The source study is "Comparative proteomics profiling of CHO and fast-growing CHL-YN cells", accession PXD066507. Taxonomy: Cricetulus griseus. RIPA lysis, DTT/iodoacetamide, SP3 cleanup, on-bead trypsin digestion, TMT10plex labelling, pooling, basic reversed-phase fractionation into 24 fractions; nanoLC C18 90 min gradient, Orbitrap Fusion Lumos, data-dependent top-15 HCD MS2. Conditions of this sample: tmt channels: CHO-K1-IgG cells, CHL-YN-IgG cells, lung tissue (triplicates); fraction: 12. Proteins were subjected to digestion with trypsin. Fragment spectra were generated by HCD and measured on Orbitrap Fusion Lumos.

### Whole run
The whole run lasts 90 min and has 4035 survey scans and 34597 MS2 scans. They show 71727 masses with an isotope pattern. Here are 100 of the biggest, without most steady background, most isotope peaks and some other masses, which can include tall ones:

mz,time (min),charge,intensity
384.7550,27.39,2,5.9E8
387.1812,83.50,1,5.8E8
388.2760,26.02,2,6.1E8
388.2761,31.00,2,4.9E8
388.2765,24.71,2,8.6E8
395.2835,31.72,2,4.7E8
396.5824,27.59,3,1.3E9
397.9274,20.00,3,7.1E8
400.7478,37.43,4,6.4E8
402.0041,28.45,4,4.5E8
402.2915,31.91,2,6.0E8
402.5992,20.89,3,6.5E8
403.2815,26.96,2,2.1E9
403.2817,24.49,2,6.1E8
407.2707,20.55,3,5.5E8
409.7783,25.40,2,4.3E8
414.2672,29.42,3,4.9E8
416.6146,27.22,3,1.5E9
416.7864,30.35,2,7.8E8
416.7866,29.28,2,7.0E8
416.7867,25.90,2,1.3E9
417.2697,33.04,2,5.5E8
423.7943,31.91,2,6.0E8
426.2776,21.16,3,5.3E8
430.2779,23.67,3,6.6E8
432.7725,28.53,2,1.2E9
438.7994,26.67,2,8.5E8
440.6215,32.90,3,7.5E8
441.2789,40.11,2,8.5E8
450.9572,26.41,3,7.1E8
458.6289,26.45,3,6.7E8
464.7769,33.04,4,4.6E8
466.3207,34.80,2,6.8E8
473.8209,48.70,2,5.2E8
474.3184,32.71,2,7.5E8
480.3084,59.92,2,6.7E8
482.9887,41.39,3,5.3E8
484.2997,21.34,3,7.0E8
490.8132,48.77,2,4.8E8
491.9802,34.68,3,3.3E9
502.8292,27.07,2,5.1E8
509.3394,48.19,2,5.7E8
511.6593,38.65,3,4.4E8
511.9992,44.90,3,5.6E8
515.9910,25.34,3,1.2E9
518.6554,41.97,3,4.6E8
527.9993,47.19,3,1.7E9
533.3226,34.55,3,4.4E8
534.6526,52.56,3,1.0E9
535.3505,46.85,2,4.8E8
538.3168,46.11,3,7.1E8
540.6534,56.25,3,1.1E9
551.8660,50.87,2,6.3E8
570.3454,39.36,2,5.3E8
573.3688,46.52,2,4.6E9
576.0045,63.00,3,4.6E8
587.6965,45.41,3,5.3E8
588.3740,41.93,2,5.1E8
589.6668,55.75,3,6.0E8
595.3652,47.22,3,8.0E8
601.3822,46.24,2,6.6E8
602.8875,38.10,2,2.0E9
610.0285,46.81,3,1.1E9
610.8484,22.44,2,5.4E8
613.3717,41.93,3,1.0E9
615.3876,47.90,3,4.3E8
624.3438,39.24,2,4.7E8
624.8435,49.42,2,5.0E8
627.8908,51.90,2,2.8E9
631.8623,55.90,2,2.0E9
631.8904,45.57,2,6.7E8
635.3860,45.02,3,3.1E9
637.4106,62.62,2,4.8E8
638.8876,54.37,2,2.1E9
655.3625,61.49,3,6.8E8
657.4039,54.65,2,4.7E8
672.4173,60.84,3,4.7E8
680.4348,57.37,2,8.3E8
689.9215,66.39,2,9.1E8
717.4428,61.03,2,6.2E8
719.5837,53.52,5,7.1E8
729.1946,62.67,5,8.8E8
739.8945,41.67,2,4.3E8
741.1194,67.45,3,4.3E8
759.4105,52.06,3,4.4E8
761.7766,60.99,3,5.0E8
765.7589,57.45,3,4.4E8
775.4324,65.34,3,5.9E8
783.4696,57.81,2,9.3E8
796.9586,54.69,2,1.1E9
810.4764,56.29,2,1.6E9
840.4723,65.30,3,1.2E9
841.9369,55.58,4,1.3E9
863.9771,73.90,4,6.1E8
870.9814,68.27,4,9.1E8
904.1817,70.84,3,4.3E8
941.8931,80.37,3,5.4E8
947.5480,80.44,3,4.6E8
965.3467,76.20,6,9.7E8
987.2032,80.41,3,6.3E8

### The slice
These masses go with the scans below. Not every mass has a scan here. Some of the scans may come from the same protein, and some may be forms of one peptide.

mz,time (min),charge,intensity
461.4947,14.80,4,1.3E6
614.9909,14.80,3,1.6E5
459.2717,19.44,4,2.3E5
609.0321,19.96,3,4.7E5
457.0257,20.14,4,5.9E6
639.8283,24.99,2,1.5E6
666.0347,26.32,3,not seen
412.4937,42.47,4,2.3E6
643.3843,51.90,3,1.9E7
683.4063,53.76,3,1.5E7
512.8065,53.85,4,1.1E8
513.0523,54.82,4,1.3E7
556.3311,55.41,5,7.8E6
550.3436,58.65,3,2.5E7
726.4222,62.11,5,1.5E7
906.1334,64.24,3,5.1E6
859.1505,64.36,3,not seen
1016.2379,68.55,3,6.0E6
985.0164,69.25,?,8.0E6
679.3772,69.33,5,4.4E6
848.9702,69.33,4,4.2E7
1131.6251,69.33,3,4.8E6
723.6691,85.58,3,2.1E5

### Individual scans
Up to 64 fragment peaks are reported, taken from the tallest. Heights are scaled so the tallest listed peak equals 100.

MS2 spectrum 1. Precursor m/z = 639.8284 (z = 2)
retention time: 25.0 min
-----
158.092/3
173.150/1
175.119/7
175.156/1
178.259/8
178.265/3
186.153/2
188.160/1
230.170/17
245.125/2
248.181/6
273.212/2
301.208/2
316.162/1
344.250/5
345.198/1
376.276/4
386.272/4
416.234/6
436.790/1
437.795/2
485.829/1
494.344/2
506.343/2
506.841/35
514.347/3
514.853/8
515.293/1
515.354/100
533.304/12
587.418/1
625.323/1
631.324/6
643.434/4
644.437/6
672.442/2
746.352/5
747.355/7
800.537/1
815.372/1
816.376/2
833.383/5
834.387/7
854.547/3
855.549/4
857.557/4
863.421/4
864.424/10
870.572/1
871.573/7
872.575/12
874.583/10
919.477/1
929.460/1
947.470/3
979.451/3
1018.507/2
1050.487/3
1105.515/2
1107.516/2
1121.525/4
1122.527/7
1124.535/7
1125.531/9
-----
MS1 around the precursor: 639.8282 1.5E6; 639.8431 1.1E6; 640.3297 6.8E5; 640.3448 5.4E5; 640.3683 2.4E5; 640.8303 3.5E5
Ions assigned: [(158.092, "y1-NH3"), (175.119, "y1"), (230.170, "tag ion"), (245.125, "y2-NH3"), (273.212, "a1"), (301.208, "b1"), (316.162, "y3-NH3"), (416.234, "b2"), (515.293, "y5-H2O"), (533.304, "y5"), (631.324, "b4"), (746.352, "b5"), (815.372, "b6-H2O"), (833.383, "b6"), (863.421, "y8")]
Candidate: (tmt)-ADSQDSLASR (confidence 0.90)

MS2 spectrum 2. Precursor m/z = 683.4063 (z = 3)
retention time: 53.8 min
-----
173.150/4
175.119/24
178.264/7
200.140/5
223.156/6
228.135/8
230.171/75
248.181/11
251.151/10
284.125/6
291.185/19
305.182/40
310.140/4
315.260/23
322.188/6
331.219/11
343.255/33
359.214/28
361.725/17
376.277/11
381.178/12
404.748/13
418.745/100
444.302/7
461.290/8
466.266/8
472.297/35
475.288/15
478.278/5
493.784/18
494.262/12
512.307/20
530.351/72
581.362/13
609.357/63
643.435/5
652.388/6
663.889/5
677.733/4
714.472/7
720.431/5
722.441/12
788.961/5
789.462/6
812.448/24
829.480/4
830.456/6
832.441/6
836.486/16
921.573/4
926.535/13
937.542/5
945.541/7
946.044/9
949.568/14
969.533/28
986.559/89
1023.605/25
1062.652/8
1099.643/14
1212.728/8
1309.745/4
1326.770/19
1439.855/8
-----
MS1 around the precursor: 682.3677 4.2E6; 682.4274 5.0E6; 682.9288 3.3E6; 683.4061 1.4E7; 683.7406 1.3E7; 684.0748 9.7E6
Ions assigned: [(175.119, "y1"), (200.140, "internal-IN-CO"), (223.156, "internal-LH-CO"), (228.135, "internal-IN"), (230.171, "tag ion"), (251.151, "internal-LH"), (305.182, "b3^2"), (331.219, "a1"), (359.214, "b1"), (361.725, "b4^2"), (418.745, "b5^2"), (444.302, "a2"), (472.297, "b2"), (475.288, "b6^2"), (478.278, "internal-LHIN"), (493.784, "y6^2"), (581.362, "a3"), (609.357, "b3"), (663.889, "y9^2"), (677.733, "parent-NH3^3"), (720.431, "y10^2"), (722.441, "b4"), (788.961, "y11^2"), (789.462, "y11^2 iso1"), (812.448, "internal-PNK(tmt)QD"), (836.486, "b5"), (921.573, "a6"), (937.542, "b12^2"), (949.568, "b6"), (969.533, "y6-NH3"), (986.559, "y6"), (1062.652, "b7"), (1099.643, "y7"), (1212.728, "y8"), (1309.745, "y9-NH3"), (1326.770, "y9"), (1439.855, "y10")]
Candidate: (tmt)-ELHINIIPNK(tmt)QDR (confidence 0.50) / (tmt)-ELHINLIPNK(tmt)QDR (confidence 0.50)
Likely also present: (tmt)-LPPDAIPGK(tmt), 2+, precursor 683.43. Ions: y1 376.277, y3 530.351, y4 643.435, b4 652.388, y5 714.472, y8 1023.605

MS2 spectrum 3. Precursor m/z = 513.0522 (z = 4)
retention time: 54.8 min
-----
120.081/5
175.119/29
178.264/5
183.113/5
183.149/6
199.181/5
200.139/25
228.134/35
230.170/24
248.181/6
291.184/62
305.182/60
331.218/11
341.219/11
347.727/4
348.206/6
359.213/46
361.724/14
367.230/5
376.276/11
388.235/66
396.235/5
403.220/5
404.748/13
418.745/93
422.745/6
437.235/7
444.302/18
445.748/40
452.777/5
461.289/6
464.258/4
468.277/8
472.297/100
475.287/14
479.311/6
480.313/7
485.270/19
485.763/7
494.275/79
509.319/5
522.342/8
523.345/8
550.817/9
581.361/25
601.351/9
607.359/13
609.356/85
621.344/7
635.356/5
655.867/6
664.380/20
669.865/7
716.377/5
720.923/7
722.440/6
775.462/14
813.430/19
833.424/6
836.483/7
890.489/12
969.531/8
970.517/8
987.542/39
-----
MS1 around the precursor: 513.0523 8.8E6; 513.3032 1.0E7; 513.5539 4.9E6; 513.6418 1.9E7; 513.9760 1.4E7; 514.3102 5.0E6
Ions assigned: [(175.119, "y1"), (200.139, "internal-IN-CO"), (228.134, "internal-IN"), (230.170, "tag ion"), (305.182, "b3^2"), (331.218, "a1"), (341.219, "internal-INL"), (359.213, "b1"), (361.724, "b4^2"), (388.235, "y4^2"), (418.745, "b5^2"), (437.235, "y5-NH3^2"), (444.302, "a2"), (445.748, "y5^2"), (472.297, "b2"), (475.287, "b6^2"), (485.270, "y6-H2O^2"), (485.763, "y6-NH3^2"), (494.275, "y6^2"), (550.817, "y7^2"), (581.361, "a3"), (601.351, "internal-N(deam)K(tmt)Q"), (607.359, "y8^2"), (609.356, "b3"), (655.867, "y9-NH3^2"), (664.380, "y9^2"), (716.377, "internal-N(deam)K(tmt)QD"), (720.923, "y10^2"), (722.440, "b4"), (775.462, "y4"), (813.430, "internal-PN(deam)K(tmt)QD"), (836.483, "b5"), (890.489, "y5"), (969.531, "y6-H2O"), (970.517, "y6-NH3"), (987.542, "y6")]
Candidate: (tmt)-ELHINLIPN(deam)K(tmt)QDR (confidence 0.70) / (tmt)-ELHINIIPN(deam)K(tmt)QDR (confidence 0.30)

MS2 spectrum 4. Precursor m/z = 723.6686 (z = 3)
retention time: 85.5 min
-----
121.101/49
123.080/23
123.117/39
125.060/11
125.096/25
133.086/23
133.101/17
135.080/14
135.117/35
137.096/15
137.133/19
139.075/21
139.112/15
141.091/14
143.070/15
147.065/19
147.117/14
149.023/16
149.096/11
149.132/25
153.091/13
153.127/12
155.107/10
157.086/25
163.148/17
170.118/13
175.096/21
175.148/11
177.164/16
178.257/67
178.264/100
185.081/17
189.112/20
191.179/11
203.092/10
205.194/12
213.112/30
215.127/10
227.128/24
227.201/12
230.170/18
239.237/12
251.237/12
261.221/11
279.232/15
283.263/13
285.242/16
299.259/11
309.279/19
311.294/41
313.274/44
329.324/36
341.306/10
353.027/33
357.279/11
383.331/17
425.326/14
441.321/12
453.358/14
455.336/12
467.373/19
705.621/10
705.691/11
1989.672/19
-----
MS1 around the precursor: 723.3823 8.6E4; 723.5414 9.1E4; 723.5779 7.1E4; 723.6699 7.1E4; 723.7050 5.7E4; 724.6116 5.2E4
Ions assigned: nothing assigned
Candidate: no reliable match

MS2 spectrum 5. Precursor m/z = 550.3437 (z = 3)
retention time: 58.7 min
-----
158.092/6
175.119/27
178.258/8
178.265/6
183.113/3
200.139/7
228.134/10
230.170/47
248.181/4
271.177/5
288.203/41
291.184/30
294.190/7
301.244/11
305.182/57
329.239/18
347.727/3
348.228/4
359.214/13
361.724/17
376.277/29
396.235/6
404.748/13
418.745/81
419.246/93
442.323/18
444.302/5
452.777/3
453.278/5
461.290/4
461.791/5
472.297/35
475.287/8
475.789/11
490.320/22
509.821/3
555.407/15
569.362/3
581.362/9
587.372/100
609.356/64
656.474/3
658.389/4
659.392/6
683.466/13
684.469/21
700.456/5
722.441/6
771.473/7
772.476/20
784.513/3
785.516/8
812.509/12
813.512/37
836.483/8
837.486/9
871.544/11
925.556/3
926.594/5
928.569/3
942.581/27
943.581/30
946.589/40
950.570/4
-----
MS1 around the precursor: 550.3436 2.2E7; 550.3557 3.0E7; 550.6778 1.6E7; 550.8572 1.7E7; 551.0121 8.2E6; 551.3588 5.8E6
Ions assigned: [(200.139, "internal-IN-CO"), (228.134, "internal-IN"), (230.170, "tag ion"), (294.190, "y3^2"), (305.182, "b3^2"), (359.214, "b1"), (361.724, "b4^2"), (376.277, "y1"), (418.745, "b5^2"), (444.302, "a2"), (472.297, "b2"), (475.287, "b6^2"), (490.320, "y2"), (569.362, "y3-H2O"), (581.362, "a3"), (587.372, "y3"), (609.356, "b3"), (700.456, "y4"), (722.441, "b4"), (836.483, "b5")]
Candidate: (tmt)-ELHINIIPNK(tmt) (confidence 0.50) / (tmt)-ELHINLIPNK(tmt) (confidence 0.50)

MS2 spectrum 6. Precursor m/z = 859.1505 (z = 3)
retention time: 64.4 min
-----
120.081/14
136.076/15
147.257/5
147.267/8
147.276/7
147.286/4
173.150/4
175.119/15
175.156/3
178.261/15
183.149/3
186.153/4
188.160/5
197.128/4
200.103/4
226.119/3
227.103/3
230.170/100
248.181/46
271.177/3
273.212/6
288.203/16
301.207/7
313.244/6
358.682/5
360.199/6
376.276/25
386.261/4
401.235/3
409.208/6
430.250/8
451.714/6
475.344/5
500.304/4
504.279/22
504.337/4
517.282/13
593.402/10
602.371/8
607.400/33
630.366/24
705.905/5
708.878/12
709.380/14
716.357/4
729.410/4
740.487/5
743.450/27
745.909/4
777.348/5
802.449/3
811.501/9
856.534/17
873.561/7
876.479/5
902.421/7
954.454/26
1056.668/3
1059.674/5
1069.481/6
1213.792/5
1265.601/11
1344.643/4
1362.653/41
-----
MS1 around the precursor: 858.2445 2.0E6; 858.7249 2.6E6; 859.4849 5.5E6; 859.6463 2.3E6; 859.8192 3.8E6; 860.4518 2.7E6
Ions assigned: [(136.076, "Imm-Y"), (175.119, "y1"), (197.128, "internal-PV"), (230.170, "tag ion"), (271.177, "y2-NH3"), (273.212, "a1"), (288.203, "y2"), (301.207, "b1"), (409.208, "internal-PPVD"), (430.250, "b2"), (504.279, "y4"), (517.282, "b3"), (602.371, "a4"), (607.400, "b7^2"), (630.366, "b4"), (743.450, "b5"), (811.501, "b11^2"), (856.534, "b6"), (954.454, "y8"), (1069.481, "y9"), (1213.792, "b7"), (1265.601, "y11"), (1344.643, "y12-H2O"), (1362.653, "y12")]
Candidate: (tmt)-AESLLLK(tmt)PPVDAYTDSELR (confidence 0.99)

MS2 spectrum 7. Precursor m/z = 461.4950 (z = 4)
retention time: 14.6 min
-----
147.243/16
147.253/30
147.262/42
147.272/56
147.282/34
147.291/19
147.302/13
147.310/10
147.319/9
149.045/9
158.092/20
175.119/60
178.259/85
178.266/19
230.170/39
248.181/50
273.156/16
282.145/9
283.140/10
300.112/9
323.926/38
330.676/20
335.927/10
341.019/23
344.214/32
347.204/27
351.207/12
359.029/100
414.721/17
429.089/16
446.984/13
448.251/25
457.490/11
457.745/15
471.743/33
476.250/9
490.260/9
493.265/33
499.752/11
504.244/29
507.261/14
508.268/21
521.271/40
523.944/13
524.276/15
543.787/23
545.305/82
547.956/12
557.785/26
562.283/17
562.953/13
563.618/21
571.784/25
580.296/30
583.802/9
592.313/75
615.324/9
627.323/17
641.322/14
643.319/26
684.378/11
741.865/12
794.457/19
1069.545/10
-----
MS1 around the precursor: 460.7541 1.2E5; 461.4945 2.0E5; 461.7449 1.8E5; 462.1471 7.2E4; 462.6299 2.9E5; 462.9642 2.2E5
Ions assigned: [(158.092, "y1-NH3"), (175.119, "y1"), (230.170, "tag ion"), (273.156, "y5^2"), (283.140, "internal-PAN"), (330.676, "b3^2"), (344.214, "b1"), (347.204, "y3"), (351.207, "y6^2"), (414.721, "b5^2"), (448.251, "y4"), (471.743, "b6^2"), (476.250, "a2"), (499.752, "y9-NH3^2"), (504.244, "b2"), (507.261, "b7^2"), (508.268, "y9^2"), (543.787, "y10^2"), (545.305, "y5"), (571.784, "b8^2"), (583.802, "y11-NH3^2"), (592.313, "y11^2"), (641.322, "b9-NH3^2"), (643.319, "b3-NH3"), (684.378, "y6-NH3"), (741.865, "y13-NH3^2"), (1069.545, "y10-NH3")]
Candidate: (tmt)-NC(cam)RPANAERPTTAR (confidence 0.99)

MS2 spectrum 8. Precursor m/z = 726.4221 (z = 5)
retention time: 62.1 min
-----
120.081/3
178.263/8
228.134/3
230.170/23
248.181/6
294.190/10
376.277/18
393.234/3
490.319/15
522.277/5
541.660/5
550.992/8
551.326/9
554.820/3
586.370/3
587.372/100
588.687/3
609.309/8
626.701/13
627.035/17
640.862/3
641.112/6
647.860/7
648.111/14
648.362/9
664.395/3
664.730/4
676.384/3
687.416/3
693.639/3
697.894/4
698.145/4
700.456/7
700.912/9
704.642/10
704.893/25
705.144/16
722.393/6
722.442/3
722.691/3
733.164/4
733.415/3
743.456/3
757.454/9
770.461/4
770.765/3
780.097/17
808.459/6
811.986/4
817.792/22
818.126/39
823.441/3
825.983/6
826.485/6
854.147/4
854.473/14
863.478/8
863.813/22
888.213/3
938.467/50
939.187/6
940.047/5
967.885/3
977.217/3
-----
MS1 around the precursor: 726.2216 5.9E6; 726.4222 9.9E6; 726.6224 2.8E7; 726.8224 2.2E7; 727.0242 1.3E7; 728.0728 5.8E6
Ions assigned: [(228.134, "internal-IN"), (230.170, "tag ion"), (294.190, "y3^2"), (376.277, "y1"), (393.234, "b1"), (490.319, "y2"), (522.277, "b2"), (587.372, "y3"), (609.309, "b3"), (700.456, "y4"), (722.393, "b4"), (770.461, "internal-PSK(tmt)LD"), (780.097, "b15^3"), (817.792, "b16^3"), (818.126, "b16^3 iso1"), (823.441, "b5"), (863.478, "b17^3"), (863.813, "b17^3 iso1"), (938.467, "b6"), (939.187, "b19^3")]
Candidate: (tmt)-YESLTDPSK(tmt)LDSGK(tmt)ELHINIIPNK(tmt) (confidence 0.50) / (tmt)-YESLTDPSK(tmt)LDSGK(tmt)ELHINLIPNK(tmt) (confidence 0.50)

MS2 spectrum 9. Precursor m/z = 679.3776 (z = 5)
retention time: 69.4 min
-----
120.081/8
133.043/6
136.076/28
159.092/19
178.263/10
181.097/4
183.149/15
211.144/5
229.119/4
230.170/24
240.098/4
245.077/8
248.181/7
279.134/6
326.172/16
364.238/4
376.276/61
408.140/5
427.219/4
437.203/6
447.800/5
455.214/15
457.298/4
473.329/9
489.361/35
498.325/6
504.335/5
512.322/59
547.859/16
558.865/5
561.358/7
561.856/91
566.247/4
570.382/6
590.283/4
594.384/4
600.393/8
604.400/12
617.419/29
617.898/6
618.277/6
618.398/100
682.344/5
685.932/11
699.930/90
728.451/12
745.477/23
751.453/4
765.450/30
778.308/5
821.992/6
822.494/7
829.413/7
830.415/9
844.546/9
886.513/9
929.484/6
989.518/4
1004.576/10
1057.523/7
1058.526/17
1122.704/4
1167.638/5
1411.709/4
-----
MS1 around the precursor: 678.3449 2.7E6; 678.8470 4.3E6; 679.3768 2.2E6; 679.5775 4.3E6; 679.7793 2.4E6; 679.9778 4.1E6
Ions assigned: [(133.043, "Imm-C(cam)"), (136.076, "Imm-Y"), (183.149, "internal-PI-CO"), (211.144, "internal-PI"), (229.119, "internal-EV"), (230.170, "tag ion"), (245.077, "internal-DE"), (326.172, "internal-PID"), (376.276, "y1"), (408.140, "internal-DEY"), (447.800, "b4^2"), (455.214, "internal-EPID"), (489.361, "y2"), (512.322, "b5^2"), (561.856, "b6^2"), (600.393, "y3-NH3"), (617.419, "y3"), (618.277, "internal-PIDEY"), (618.398, "b7^2"), (699.930, "b8^2"), (728.451, "y4-NH3"), (745.477, "y4"), (765.450, "b9^2"), (778.308, "internal-PIDEYC(cam)"), (821.992, "b10^2"), (822.494, "b10^2 iso1"), (844.546, "y5"), (886.513, "b11^2"), (1004.576, "y6"), (1122.704, "b6"), (1167.638, "y7"), (1411.709, "y9")]
Candidate: (tmt)-K(tmt)HGLEVIYMIEPIDEYC(cam)VQQLK(tmt) (confidence 0.99)

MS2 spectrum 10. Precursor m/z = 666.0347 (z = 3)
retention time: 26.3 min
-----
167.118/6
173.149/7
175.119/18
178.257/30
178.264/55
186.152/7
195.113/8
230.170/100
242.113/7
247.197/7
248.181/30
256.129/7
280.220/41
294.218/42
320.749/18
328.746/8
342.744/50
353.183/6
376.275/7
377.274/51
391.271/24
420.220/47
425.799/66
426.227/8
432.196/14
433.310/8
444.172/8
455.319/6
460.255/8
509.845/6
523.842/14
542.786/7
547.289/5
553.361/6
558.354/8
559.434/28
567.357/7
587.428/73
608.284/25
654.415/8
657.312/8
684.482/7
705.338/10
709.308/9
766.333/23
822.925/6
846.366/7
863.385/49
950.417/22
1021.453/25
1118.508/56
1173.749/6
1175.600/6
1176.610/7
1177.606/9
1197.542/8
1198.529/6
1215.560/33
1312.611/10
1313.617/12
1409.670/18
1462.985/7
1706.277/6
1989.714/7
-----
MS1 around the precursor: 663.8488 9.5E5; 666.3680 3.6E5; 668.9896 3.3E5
Ions assigned: [(167.118, "internal-PP-CO"), (175.119, "y1"), (195.113, "internal-PP"), (230.170, "tag ion"), (242.113, "internal-SPG"), (256.129, "internal-PAS"), (294.218, "b1^2"), (342.744, "b2^2"), (353.183, "internal-PPAS"), (391.271, "b3^2"), (420.220, "y4"), (432.196, "y9^2"), (444.172, "internal-PGSSD"), (460.255, "internal-PPPPA"), (523.842, "b6^2"), (547.289, "internal-PPPPAS"), (558.354, "b7-H2O^2"), (559.434, "a1"), (567.357, "b7^2"), (587.428, "b1"), (608.284, "y13^2"), (684.482, "b2"), (705.338, "y15^2"), (709.308, "y7"), (766.333, "y8"), (846.366, "y9-NH3"), (863.385, "y9"), (950.417, "y10"), (1021.453, "y11"), (1118.508, "y12"), (1197.542, "y13-H2O"), (1198.529, "y13-NH3"), (1215.560, "y13"), (1312.611, "y14"), (1313.617, "y14 iso1"), (1409.670, "y15")]
Candidate: (tmt)-K(tmt)PPPPASPGSSDSSAR (confidence 0.99)

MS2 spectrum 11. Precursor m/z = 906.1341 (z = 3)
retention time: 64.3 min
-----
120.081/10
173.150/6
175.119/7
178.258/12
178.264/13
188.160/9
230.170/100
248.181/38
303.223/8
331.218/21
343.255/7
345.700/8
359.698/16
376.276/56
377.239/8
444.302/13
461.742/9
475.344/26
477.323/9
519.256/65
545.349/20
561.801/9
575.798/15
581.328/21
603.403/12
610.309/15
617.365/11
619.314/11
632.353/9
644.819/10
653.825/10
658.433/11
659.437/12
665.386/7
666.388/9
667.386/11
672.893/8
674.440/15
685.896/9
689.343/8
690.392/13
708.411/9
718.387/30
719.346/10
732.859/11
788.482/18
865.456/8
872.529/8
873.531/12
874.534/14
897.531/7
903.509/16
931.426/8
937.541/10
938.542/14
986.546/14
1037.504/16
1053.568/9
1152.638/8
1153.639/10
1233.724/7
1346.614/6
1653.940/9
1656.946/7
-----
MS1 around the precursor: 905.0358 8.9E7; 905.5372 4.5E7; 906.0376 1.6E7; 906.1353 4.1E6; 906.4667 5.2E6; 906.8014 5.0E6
Ions assigned: [(120.081, "Imm-F"), (230.170, "tag ion"), (359.698, "b4^2"), (376.276, "y1"), (377.239, "b1"), (461.742, "b6^2"), (475.344, "y2"), (519.256, "b7^2"), (575.798, "b8^2"), (581.328, "b3"), (603.403, "y3"), (610.309, "b9-H2O^2"), (619.314, "b9^2"), (653.825, "b10-H2O^2"), (674.440, "y4"), (689.343, "b11-H2O^2"), (690.392, "a4"), (718.387, "b4"), (732.859, "b12-H2O^2"), (788.482, "y5"), (865.456, "b5"), (1037.504, "b7")]
Candidate: (tmt)-FFGHFGDLSSASAIM(ox)NNAQVK(tmt) via the M+1 peak (confidence 0.90)
Likely also present: (tmt)-TLTIVDTGIGMTK(tmt), 2+, precursor 904.54. Ions: b2 444.302, y2 477.323, b3 545.349, b4 658.433, y4 665.386, b6 872.529

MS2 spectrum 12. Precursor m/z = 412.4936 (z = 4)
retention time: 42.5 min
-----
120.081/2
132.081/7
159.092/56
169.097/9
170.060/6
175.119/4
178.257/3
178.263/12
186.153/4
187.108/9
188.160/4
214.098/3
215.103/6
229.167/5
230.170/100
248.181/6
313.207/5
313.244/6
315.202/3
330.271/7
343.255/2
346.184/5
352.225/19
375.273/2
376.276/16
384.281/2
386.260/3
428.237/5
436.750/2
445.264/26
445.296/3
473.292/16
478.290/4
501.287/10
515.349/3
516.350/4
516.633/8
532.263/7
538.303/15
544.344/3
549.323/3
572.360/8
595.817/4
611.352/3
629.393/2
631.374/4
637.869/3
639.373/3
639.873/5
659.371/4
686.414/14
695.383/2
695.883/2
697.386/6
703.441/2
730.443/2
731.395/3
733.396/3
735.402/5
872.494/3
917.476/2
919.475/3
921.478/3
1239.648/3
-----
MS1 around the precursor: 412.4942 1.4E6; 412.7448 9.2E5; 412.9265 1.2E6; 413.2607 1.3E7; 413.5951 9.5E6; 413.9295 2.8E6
Ions assigned: nothing assigned
Candidate: no confident match

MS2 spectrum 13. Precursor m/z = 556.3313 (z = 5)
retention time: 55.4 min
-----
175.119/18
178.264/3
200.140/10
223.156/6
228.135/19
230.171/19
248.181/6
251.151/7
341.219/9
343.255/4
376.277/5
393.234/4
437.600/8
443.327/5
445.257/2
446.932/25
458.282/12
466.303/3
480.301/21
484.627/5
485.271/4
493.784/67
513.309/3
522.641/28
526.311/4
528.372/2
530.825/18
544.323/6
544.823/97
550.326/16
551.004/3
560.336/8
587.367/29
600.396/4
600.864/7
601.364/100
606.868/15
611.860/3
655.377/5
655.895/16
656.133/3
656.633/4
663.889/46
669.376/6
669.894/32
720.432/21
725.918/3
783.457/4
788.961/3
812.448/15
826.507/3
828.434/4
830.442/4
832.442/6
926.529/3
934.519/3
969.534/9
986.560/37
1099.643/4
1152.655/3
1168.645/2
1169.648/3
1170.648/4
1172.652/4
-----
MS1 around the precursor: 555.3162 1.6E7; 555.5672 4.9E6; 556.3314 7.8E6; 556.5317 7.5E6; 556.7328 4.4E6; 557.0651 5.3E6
Ions assigned: [(175.119, "y1"), (200.140, "internal-IN-CO"), (223.156, "internal-LH-CO"), (228.135, "internal-IN"), (230.171, "tag ion"), (251.151, "internal-LH"), (341.219, "internal-INI"), (343.255, "b1"), (445.257, "y5^2"), (446.932, "b8^3"), (458.282, "b2"), (480.301, "b5^2"), (484.627, "b9^3"), (485.271, "y6-NH3^2"), (493.784, "y6^2"), (522.641, "b10^3"), (526.311, "y11^3"), (544.823, "b6^2"), (550.326, "y7^2"), (560.336, "b11^3"), (600.396, "internal-K(tmt)EL"), (601.364, "b7^2"), (606.868, "y8^2"), (655.377, "y9-NH3^2"), (663.889, "y9^2"), (669.894, "b8^2"), (720.432, "y10^2"), (783.457, "b10^2"), (788.961, "y11^2"), (812.448, "internal-PNK(tmt)QD"), (969.534, "y6-NH3"), (986.560, "y6"), (1099.643, "y7")]
Candidate: (tmt)-LDSGK(tmt)ELHINIIPNK(tmt)QDR (confidence 0.50) / (tmt)-LDSGK(tmt)ELHINLIPNK(tmt)QDR (confidence 0.50)

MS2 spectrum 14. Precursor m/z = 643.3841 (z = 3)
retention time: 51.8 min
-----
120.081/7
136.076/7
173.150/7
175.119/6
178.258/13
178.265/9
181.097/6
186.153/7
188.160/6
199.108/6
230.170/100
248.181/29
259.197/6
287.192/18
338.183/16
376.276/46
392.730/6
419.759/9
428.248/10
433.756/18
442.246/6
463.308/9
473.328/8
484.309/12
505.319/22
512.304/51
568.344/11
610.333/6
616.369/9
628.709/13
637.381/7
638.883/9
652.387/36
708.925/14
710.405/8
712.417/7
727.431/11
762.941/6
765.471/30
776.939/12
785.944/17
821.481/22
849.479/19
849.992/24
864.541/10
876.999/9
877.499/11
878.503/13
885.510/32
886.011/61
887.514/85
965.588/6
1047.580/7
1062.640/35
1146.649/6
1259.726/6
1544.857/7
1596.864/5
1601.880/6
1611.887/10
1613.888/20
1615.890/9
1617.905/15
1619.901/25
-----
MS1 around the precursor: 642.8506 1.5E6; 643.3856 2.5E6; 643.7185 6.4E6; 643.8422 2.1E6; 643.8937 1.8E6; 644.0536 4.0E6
Ions assigned: [(120.081, "Imm-F"), (230.170, "tag ion"), (259.197, "a1"), (287.192, "b1"), (376.276, "y1"), (433.756, "b6^2"), (484.309, "a3"), (505.319, "y2"), (512.304, "b3"), (637.381, "parent-H2O^3"), (638.883, "b10^2"), (652.387, "y3"), (708.925, "y10^2"), (710.405, "b5"), (712.417, "b11^2"), (765.471, "y4"), (776.939, "b12^2"), (821.481, "y12^2"), (849.479, "b6-NH3"), (864.541, "y5"), (965.588, "y6"), (1047.580, "b8-NH3"), (1062.640, "y7"), (1146.649, "b9-NH3"), (1259.726, "b10-NH3")]
Candidate: (tmt)-GPQPTRPTVLFEK(tmt) (confidence 0.99)

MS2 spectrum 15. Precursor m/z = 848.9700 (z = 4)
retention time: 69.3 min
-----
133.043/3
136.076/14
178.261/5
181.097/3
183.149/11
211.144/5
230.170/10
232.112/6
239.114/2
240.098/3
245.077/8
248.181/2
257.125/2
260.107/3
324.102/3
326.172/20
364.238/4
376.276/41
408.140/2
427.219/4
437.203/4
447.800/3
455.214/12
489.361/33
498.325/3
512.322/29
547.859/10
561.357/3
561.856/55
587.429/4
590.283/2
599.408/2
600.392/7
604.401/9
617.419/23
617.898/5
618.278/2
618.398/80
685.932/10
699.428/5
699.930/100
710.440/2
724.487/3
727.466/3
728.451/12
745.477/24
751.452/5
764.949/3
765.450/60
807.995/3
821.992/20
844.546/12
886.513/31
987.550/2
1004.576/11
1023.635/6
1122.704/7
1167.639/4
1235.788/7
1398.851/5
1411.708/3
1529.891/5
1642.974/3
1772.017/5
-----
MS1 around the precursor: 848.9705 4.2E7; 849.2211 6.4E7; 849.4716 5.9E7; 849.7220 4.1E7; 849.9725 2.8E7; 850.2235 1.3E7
The same neutral mass as scan 9, in a different charge state and at about the same time. Recurring here: scan 9's y1, y2, y3, y4, y5, y6, y7 and y9.
Ions assigned: [(133.043, "Imm-C(cam)"), (136.076, "Imm-Y"), (183.149, "internal-PI-CO"), (211.144, "internal-PI"), (230.170, "tag ion"), (232.112, "internal-C(cam)V-CO"), (245.077, "internal-DE"), (257.125, "internal-QQ"), (260.107, "internal-C(cam)V"), (324.102, "internal-YC(cam)"), (326.172, "internal-PID"), (376.276, "y1"), (408.140, "internal-DEY"), (447.800, "b4^2"), (455.214, "internal-EPID"), (489.361, "y2"), (512.322, "b5^2"), (561.856, "b6^2"), (587.429, "b1"), (599.408, "y3-H2O"), (600.392, "y3-NH3"), (617.419, "y3"), (618.278, "internal-PIDEY"), (618.398, "b7^2"), (699.930, "b8^2"), (724.487, "b2"), (727.466, "y4-H2O"), (728.451, "y4-NH3"), (745.477, "y4"), (765.450, "b9^2"), (821.992, "b10^2"), (844.546, "y5"), (886.513, "b11^2"), (987.550, "y6-NH3"), (1004.576, "y6"), (1023.635, "b5"), (1122.704, "b6"), (1167.639, "y7"), (1235.788, "b7"), (1398.851, "b8"), (1411.708, "y9"), (1529.891, "b9"), (1642.974, "b10"), (1772.017, "b11")]
Candidate: (tmt)-K(tmt)HGLEVIYMIEPIDEYC(cam)VQQLK(tmt) (confidence 0.99)

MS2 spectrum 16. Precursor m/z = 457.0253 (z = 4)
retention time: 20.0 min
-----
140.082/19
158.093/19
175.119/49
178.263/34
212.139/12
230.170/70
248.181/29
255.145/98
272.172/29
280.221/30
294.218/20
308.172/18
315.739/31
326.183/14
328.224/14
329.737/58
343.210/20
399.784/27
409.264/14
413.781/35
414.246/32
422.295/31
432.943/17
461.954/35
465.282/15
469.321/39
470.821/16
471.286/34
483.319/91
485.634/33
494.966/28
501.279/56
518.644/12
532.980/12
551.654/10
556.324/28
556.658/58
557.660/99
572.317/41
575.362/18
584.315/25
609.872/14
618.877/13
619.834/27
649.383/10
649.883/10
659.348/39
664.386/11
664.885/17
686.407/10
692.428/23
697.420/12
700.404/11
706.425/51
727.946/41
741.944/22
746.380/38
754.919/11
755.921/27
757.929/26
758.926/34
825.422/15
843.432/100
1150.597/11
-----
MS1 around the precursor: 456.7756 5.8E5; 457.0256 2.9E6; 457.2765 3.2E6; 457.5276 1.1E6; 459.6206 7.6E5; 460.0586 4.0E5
Ions assigned: [(158.093, "y1-NH3"), (175.119, "y1"), (230.170, "tag ion"), (255.145, "y2-NH3"), (272.172, "y2"), (294.218, "b1^2"), (326.183, "y3-NH3"), (328.224, "b5^3"), (329.737, "b2^2"), (343.210, "y3"), (413.781, "b4^2"), (414.246, "y4"), (471.286, "b10^3"), (483.319, "b5-NH3^2"), (494.966, "b11^3"), (501.279, "y5"), (518.644, "b12^3"), (572.317, "y6"), (575.362, "b7-NH3^2"), (584.315, "y12^2"), (618.877, "b8-NH3^2"), (619.834, "y13^2"), (659.348, "y7"), (697.420, "b10-H2O^2"), (706.425, "b10^2"), (741.944, "b11^2"), (746.380, "y8"), (825.422, "y9-H2O"), (843.432, "y9"), (1150.597, "y12-NH3")]
Candidate: (tmt)-K(tmt)APARPSSASAAPR (confidence 0.99)

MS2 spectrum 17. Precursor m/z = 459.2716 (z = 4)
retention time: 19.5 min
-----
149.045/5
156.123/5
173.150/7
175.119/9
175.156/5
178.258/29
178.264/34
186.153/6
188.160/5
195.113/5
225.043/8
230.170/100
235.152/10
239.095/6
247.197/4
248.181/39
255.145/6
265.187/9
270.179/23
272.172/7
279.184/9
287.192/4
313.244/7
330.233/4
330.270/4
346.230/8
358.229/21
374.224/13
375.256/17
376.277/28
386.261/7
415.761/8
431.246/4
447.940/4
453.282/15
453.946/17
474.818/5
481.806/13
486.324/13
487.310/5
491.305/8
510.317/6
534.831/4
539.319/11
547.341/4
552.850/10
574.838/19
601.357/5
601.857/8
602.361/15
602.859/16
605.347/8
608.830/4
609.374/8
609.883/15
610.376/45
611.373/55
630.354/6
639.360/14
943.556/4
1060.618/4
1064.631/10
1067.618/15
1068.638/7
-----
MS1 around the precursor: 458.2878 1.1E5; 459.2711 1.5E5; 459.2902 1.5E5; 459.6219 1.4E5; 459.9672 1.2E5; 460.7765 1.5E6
Ions assigned: [(230.170, "tag ion"), (235.152, "b2-NH3^2"), (270.179, "b3-H2O^2"), (279.184, "b3^2"), (376.277, "y1"), (481.806, "y4^2"), (486.324, "b2"), (491.305, "y2"), (539.319, "y5^2"), (574.838, "y6^2"), (605.347, "y3"), (630.354, "y7-H2O^2"), (639.360, "y7^2")]
Candidate: QK(tmt)AEADK(tmt)NDK(tmt) (confidence 0.99)

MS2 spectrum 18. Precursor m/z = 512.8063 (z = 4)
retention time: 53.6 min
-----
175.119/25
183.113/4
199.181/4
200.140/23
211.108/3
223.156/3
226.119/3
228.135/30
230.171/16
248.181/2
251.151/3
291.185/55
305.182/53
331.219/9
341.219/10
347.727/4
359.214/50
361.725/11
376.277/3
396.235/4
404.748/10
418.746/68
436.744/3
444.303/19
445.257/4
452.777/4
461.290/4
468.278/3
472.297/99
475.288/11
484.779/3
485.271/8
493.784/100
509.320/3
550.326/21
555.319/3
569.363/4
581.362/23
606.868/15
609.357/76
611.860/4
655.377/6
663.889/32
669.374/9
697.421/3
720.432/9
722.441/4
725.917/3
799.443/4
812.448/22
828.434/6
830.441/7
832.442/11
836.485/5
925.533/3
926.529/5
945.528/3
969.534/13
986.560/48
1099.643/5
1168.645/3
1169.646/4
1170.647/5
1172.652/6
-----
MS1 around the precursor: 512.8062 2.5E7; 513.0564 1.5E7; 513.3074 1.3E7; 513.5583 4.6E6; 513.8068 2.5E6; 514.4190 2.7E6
Ions assigned: [(175.119, "y1"), (200.140, "internal-IN-CO"), (223.156, "internal-LH-CO"), (228.135, "internal-IN"), (230.171, "tag ion"), (251.151, "internal-LH"), (305.182, "b3^2"), (331.219, "a1"), (341.219, "internal-INI"), (359.214, "b1"), (361.725, "b4^2"), (418.746, "b5^2"), (436.744, "y5-NH3^2"), (444.303, "a2"), (445.257, "y5^2"), (472.297, "b2"), (475.288, "b6^2"), (484.779, "y6-H2O^2"), (485.271, "y6-NH3^2"), (493.784, "y6^2"), (550.326, "y7^2"), (569.363, "internal-PNK(tmt)"), (581.362, "a3"), (606.868, "y8^2"), (609.357, "b3"), (655.377, "y9-NH3^2"), (663.889, "y9^2"), (697.421, "internal-PNK(tmt)Q"), (720.432, "y10^2"), (722.441, "b4"), (812.448, "internal-PNK(tmt)QD"), (836.485, "b5"), (969.534, "y6-NH3"), (986.560, "y6"), (1099.643, "y7")]
Candidate: (tmt)-ELHINIIPNK(tmt)QDR (confidence 0.50) / (tmt)-ELHINLIPNK(tmt)QDR (confidence 0.50)

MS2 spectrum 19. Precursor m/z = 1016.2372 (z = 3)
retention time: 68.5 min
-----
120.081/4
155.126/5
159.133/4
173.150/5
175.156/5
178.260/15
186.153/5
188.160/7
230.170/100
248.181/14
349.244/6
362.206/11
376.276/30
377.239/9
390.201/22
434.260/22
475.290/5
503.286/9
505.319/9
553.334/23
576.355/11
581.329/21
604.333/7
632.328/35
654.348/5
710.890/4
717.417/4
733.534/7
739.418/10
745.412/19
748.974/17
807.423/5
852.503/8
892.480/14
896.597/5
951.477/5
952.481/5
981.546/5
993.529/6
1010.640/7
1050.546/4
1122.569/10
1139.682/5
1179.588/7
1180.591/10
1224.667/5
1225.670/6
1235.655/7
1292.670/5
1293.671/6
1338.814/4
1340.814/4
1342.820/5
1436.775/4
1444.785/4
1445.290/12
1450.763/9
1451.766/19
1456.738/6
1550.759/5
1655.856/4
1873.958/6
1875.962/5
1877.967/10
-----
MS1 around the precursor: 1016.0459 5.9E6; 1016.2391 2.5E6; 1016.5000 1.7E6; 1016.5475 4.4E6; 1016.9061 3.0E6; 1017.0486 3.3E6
Ions assigned: [(120.081, "Imm-F"), (230.170, "tag ion"), (362.206, "a1"), (376.276, "y1"), (390.201, "b1"), (475.290, "a2"), (503.286, "b2"), (604.333, "a3"), (632.328, "b3"), (717.417, "a4"), (733.534, "y2"), (745.412, "b4"), (748.974, "y6^2"), (892.480, "b5"), (896.597, "y3"), (993.529, "b6"), (1010.640, "y4"), (1122.569, "b7"), (1139.682, "y5"), (1235.655, "b8"), (1550.759, "b11")]
Candidate: (tmt)-C(cam)LELFTELAEDK(tmt)ENYK(tmt)K(tmt) (confidence 0.99)
Likely also present: (tmt)-FGFPEGSVELYAEK(tmt), 2+, precursor 1016.05. Ions: b2 434.260, y2 505.319, y3 576.355, b3 581.329, y4 739.418, b5 807.423, y5 852.503, b7 951.477, y6 981.546, b8 1050.546, b9 1179.588, y9 1224.667, b10 1292.670, y11 1450.763

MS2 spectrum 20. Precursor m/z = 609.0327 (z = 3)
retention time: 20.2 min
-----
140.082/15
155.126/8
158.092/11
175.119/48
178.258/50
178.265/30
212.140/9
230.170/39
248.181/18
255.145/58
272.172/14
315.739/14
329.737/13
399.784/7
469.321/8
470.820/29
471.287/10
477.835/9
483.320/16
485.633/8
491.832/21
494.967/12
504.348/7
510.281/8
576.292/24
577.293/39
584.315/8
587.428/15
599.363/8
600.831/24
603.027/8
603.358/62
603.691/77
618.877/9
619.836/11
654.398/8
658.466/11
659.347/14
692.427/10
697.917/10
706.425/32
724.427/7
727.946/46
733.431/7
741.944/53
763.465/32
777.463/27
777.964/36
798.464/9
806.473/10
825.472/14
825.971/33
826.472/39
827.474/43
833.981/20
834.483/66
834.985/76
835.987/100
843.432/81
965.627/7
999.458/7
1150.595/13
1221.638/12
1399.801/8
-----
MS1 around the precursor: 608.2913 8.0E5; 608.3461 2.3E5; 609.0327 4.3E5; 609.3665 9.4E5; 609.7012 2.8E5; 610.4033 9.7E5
Same neutral mass as scan 16, at another charge and at about the same time. Shared peaks include that scan's b10^2, b11^2, y1, y2, y7, y9, y12^2 and y13^2.
Ions assigned: [(158.092, "y1-NH3"), (175.119, "y1"), (230.170, "tag ion"), (255.145, "y2-NH3"), (272.172, "y2"), (329.737, "b2^2"), (483.320, "b5-NH3^2"), (491.832, "b5^2"), (584.315, "y12^2"), (587.428, "b1"), (603.027, "parent-H2O^3"), (603.358, "parent-NH3^3"), (603.691, "parent-NH3^3 iso1"), (618.877, "b8-NH3^2"), (619.836, "y13^2"), (654.398, "b9-NH3^2"), (658.466, "b2"), (659.347, "y7"), (697.917, "b10-NH3^2"), (706.425, "b10^2"), (733.431, "b11-NH3^2"), (741.944, "b11^2"), (777.463, "b12^2"), (777.964, "b12^2 iso1"), (843.432, "y9"), (965.627, "b5-NH3"), (1150.595, "y12-NH3"), (1221.638, "y13-NH3")]
Candidate: (tmt)-K(tmt)APARPSSASAAPR (confidence 0.99)

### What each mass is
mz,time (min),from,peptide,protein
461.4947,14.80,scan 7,(tmt)-NC(cam)RPANAERPTTAR,Utp18
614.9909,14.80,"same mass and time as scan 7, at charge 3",(tmt)-NC(cam)RPANAERPTTAR,Utp18
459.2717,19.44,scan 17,QK(tmt)AEADK(tmt)NDK(tmt),HSP90AA1
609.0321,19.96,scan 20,(tmt)-K(tmt)APARPSSASAAPR,Microtubule-associated protein 1S (A0A061IMC6)
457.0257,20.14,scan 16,(tmt)-K(tmt)APARPSSASAAPR,Microtubule-associated protein 1S (A0A061IMC6)
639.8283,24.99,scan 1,(tmt)-ADSQDSLASR,Microtubule-associated protein 1S (A0A061IMC6)
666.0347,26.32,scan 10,(tmt)-K(tmt)PPPPASPGSSDSSAR,Microtubule-associated protein 1S (A0A061IMC6)
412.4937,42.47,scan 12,unlabelled,-
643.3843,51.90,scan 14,(tmt)-GPQPTRPTVLFEK(tmt),Microtubule-associated protein 1S (A0A061IMC6)
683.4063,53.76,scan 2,(tmt)-ELHINIIPNK(tmt)QDR (I or L uncertain),HSP90AA1
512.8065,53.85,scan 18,(tmt)-ELHINIIPNK(tmt)QDR (I or L uncertain),HSP90AA1
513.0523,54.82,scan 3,(tmt)-ELHINLIPN(deam)K(tmt)QDR (I or L uncertain),HSP90AA1
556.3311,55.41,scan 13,(tmt)-LDSGK(tmt)ELHINIIPNK(tmt)QDR (I or L uncertain),HSP90AA1
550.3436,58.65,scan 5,(tmt)-ELHINIIPNK(tmt) (I or L uncertain),HSP90AA1
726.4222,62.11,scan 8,(tmt)-YESLTDPSK(tmt)LDSGK(tmt)ELHINIIPNK(tmt) (I or L uncertain),HSP90AA1
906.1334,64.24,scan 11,(tmt)-FFGHFGDLSSASAIM(ox)NNAQVK(tmt) via the M+1 peak,Olfactory receptor 52Z1-like protein (A0A061I7G5)
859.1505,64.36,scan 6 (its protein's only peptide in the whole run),(tmt)-AESLLLK(tmt)PPVDAYTDSELR,Wdr76 (rests on one peptide)
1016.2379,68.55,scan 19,(tmt)-C(cam)LELFTELAEDK(tmt)ENYK(tmt)K(tmt),a variant or close relative of HSP90AA1
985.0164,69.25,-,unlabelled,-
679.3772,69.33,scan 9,(tmt)-K(tmt)HGLEVIYMIEPIDEYC(cam)VQQLK(tmt),HSP90AA1
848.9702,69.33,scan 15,(tmt)-K(tmt)HGLEVIYMIEPIDEYC(cam)VQQLK(tmt),HSP90AA1
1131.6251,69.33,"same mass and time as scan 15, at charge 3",(tmt)-K(tmt)HGLEVIYMIEPIDEYC(cam)VQQLK(tmt),HSP90AA1
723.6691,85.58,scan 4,unlabelled,-

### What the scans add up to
- Scans 1, 10, 14, 16 and 20: 4 peptides of Microtubule-associated protein 1S (H671_1g2639, A0A061IMC6). These scans cover residues 386-398, 478-487, 701-716 and 802-815 of its 996 residues.
- Scans 2, 3, 5, 8, 9, 13, 15, 17, 18 and 19: 8 peptides of Heat shock protein HSP 90-alpha (HSP90AA1, P46633) or of its close relatives.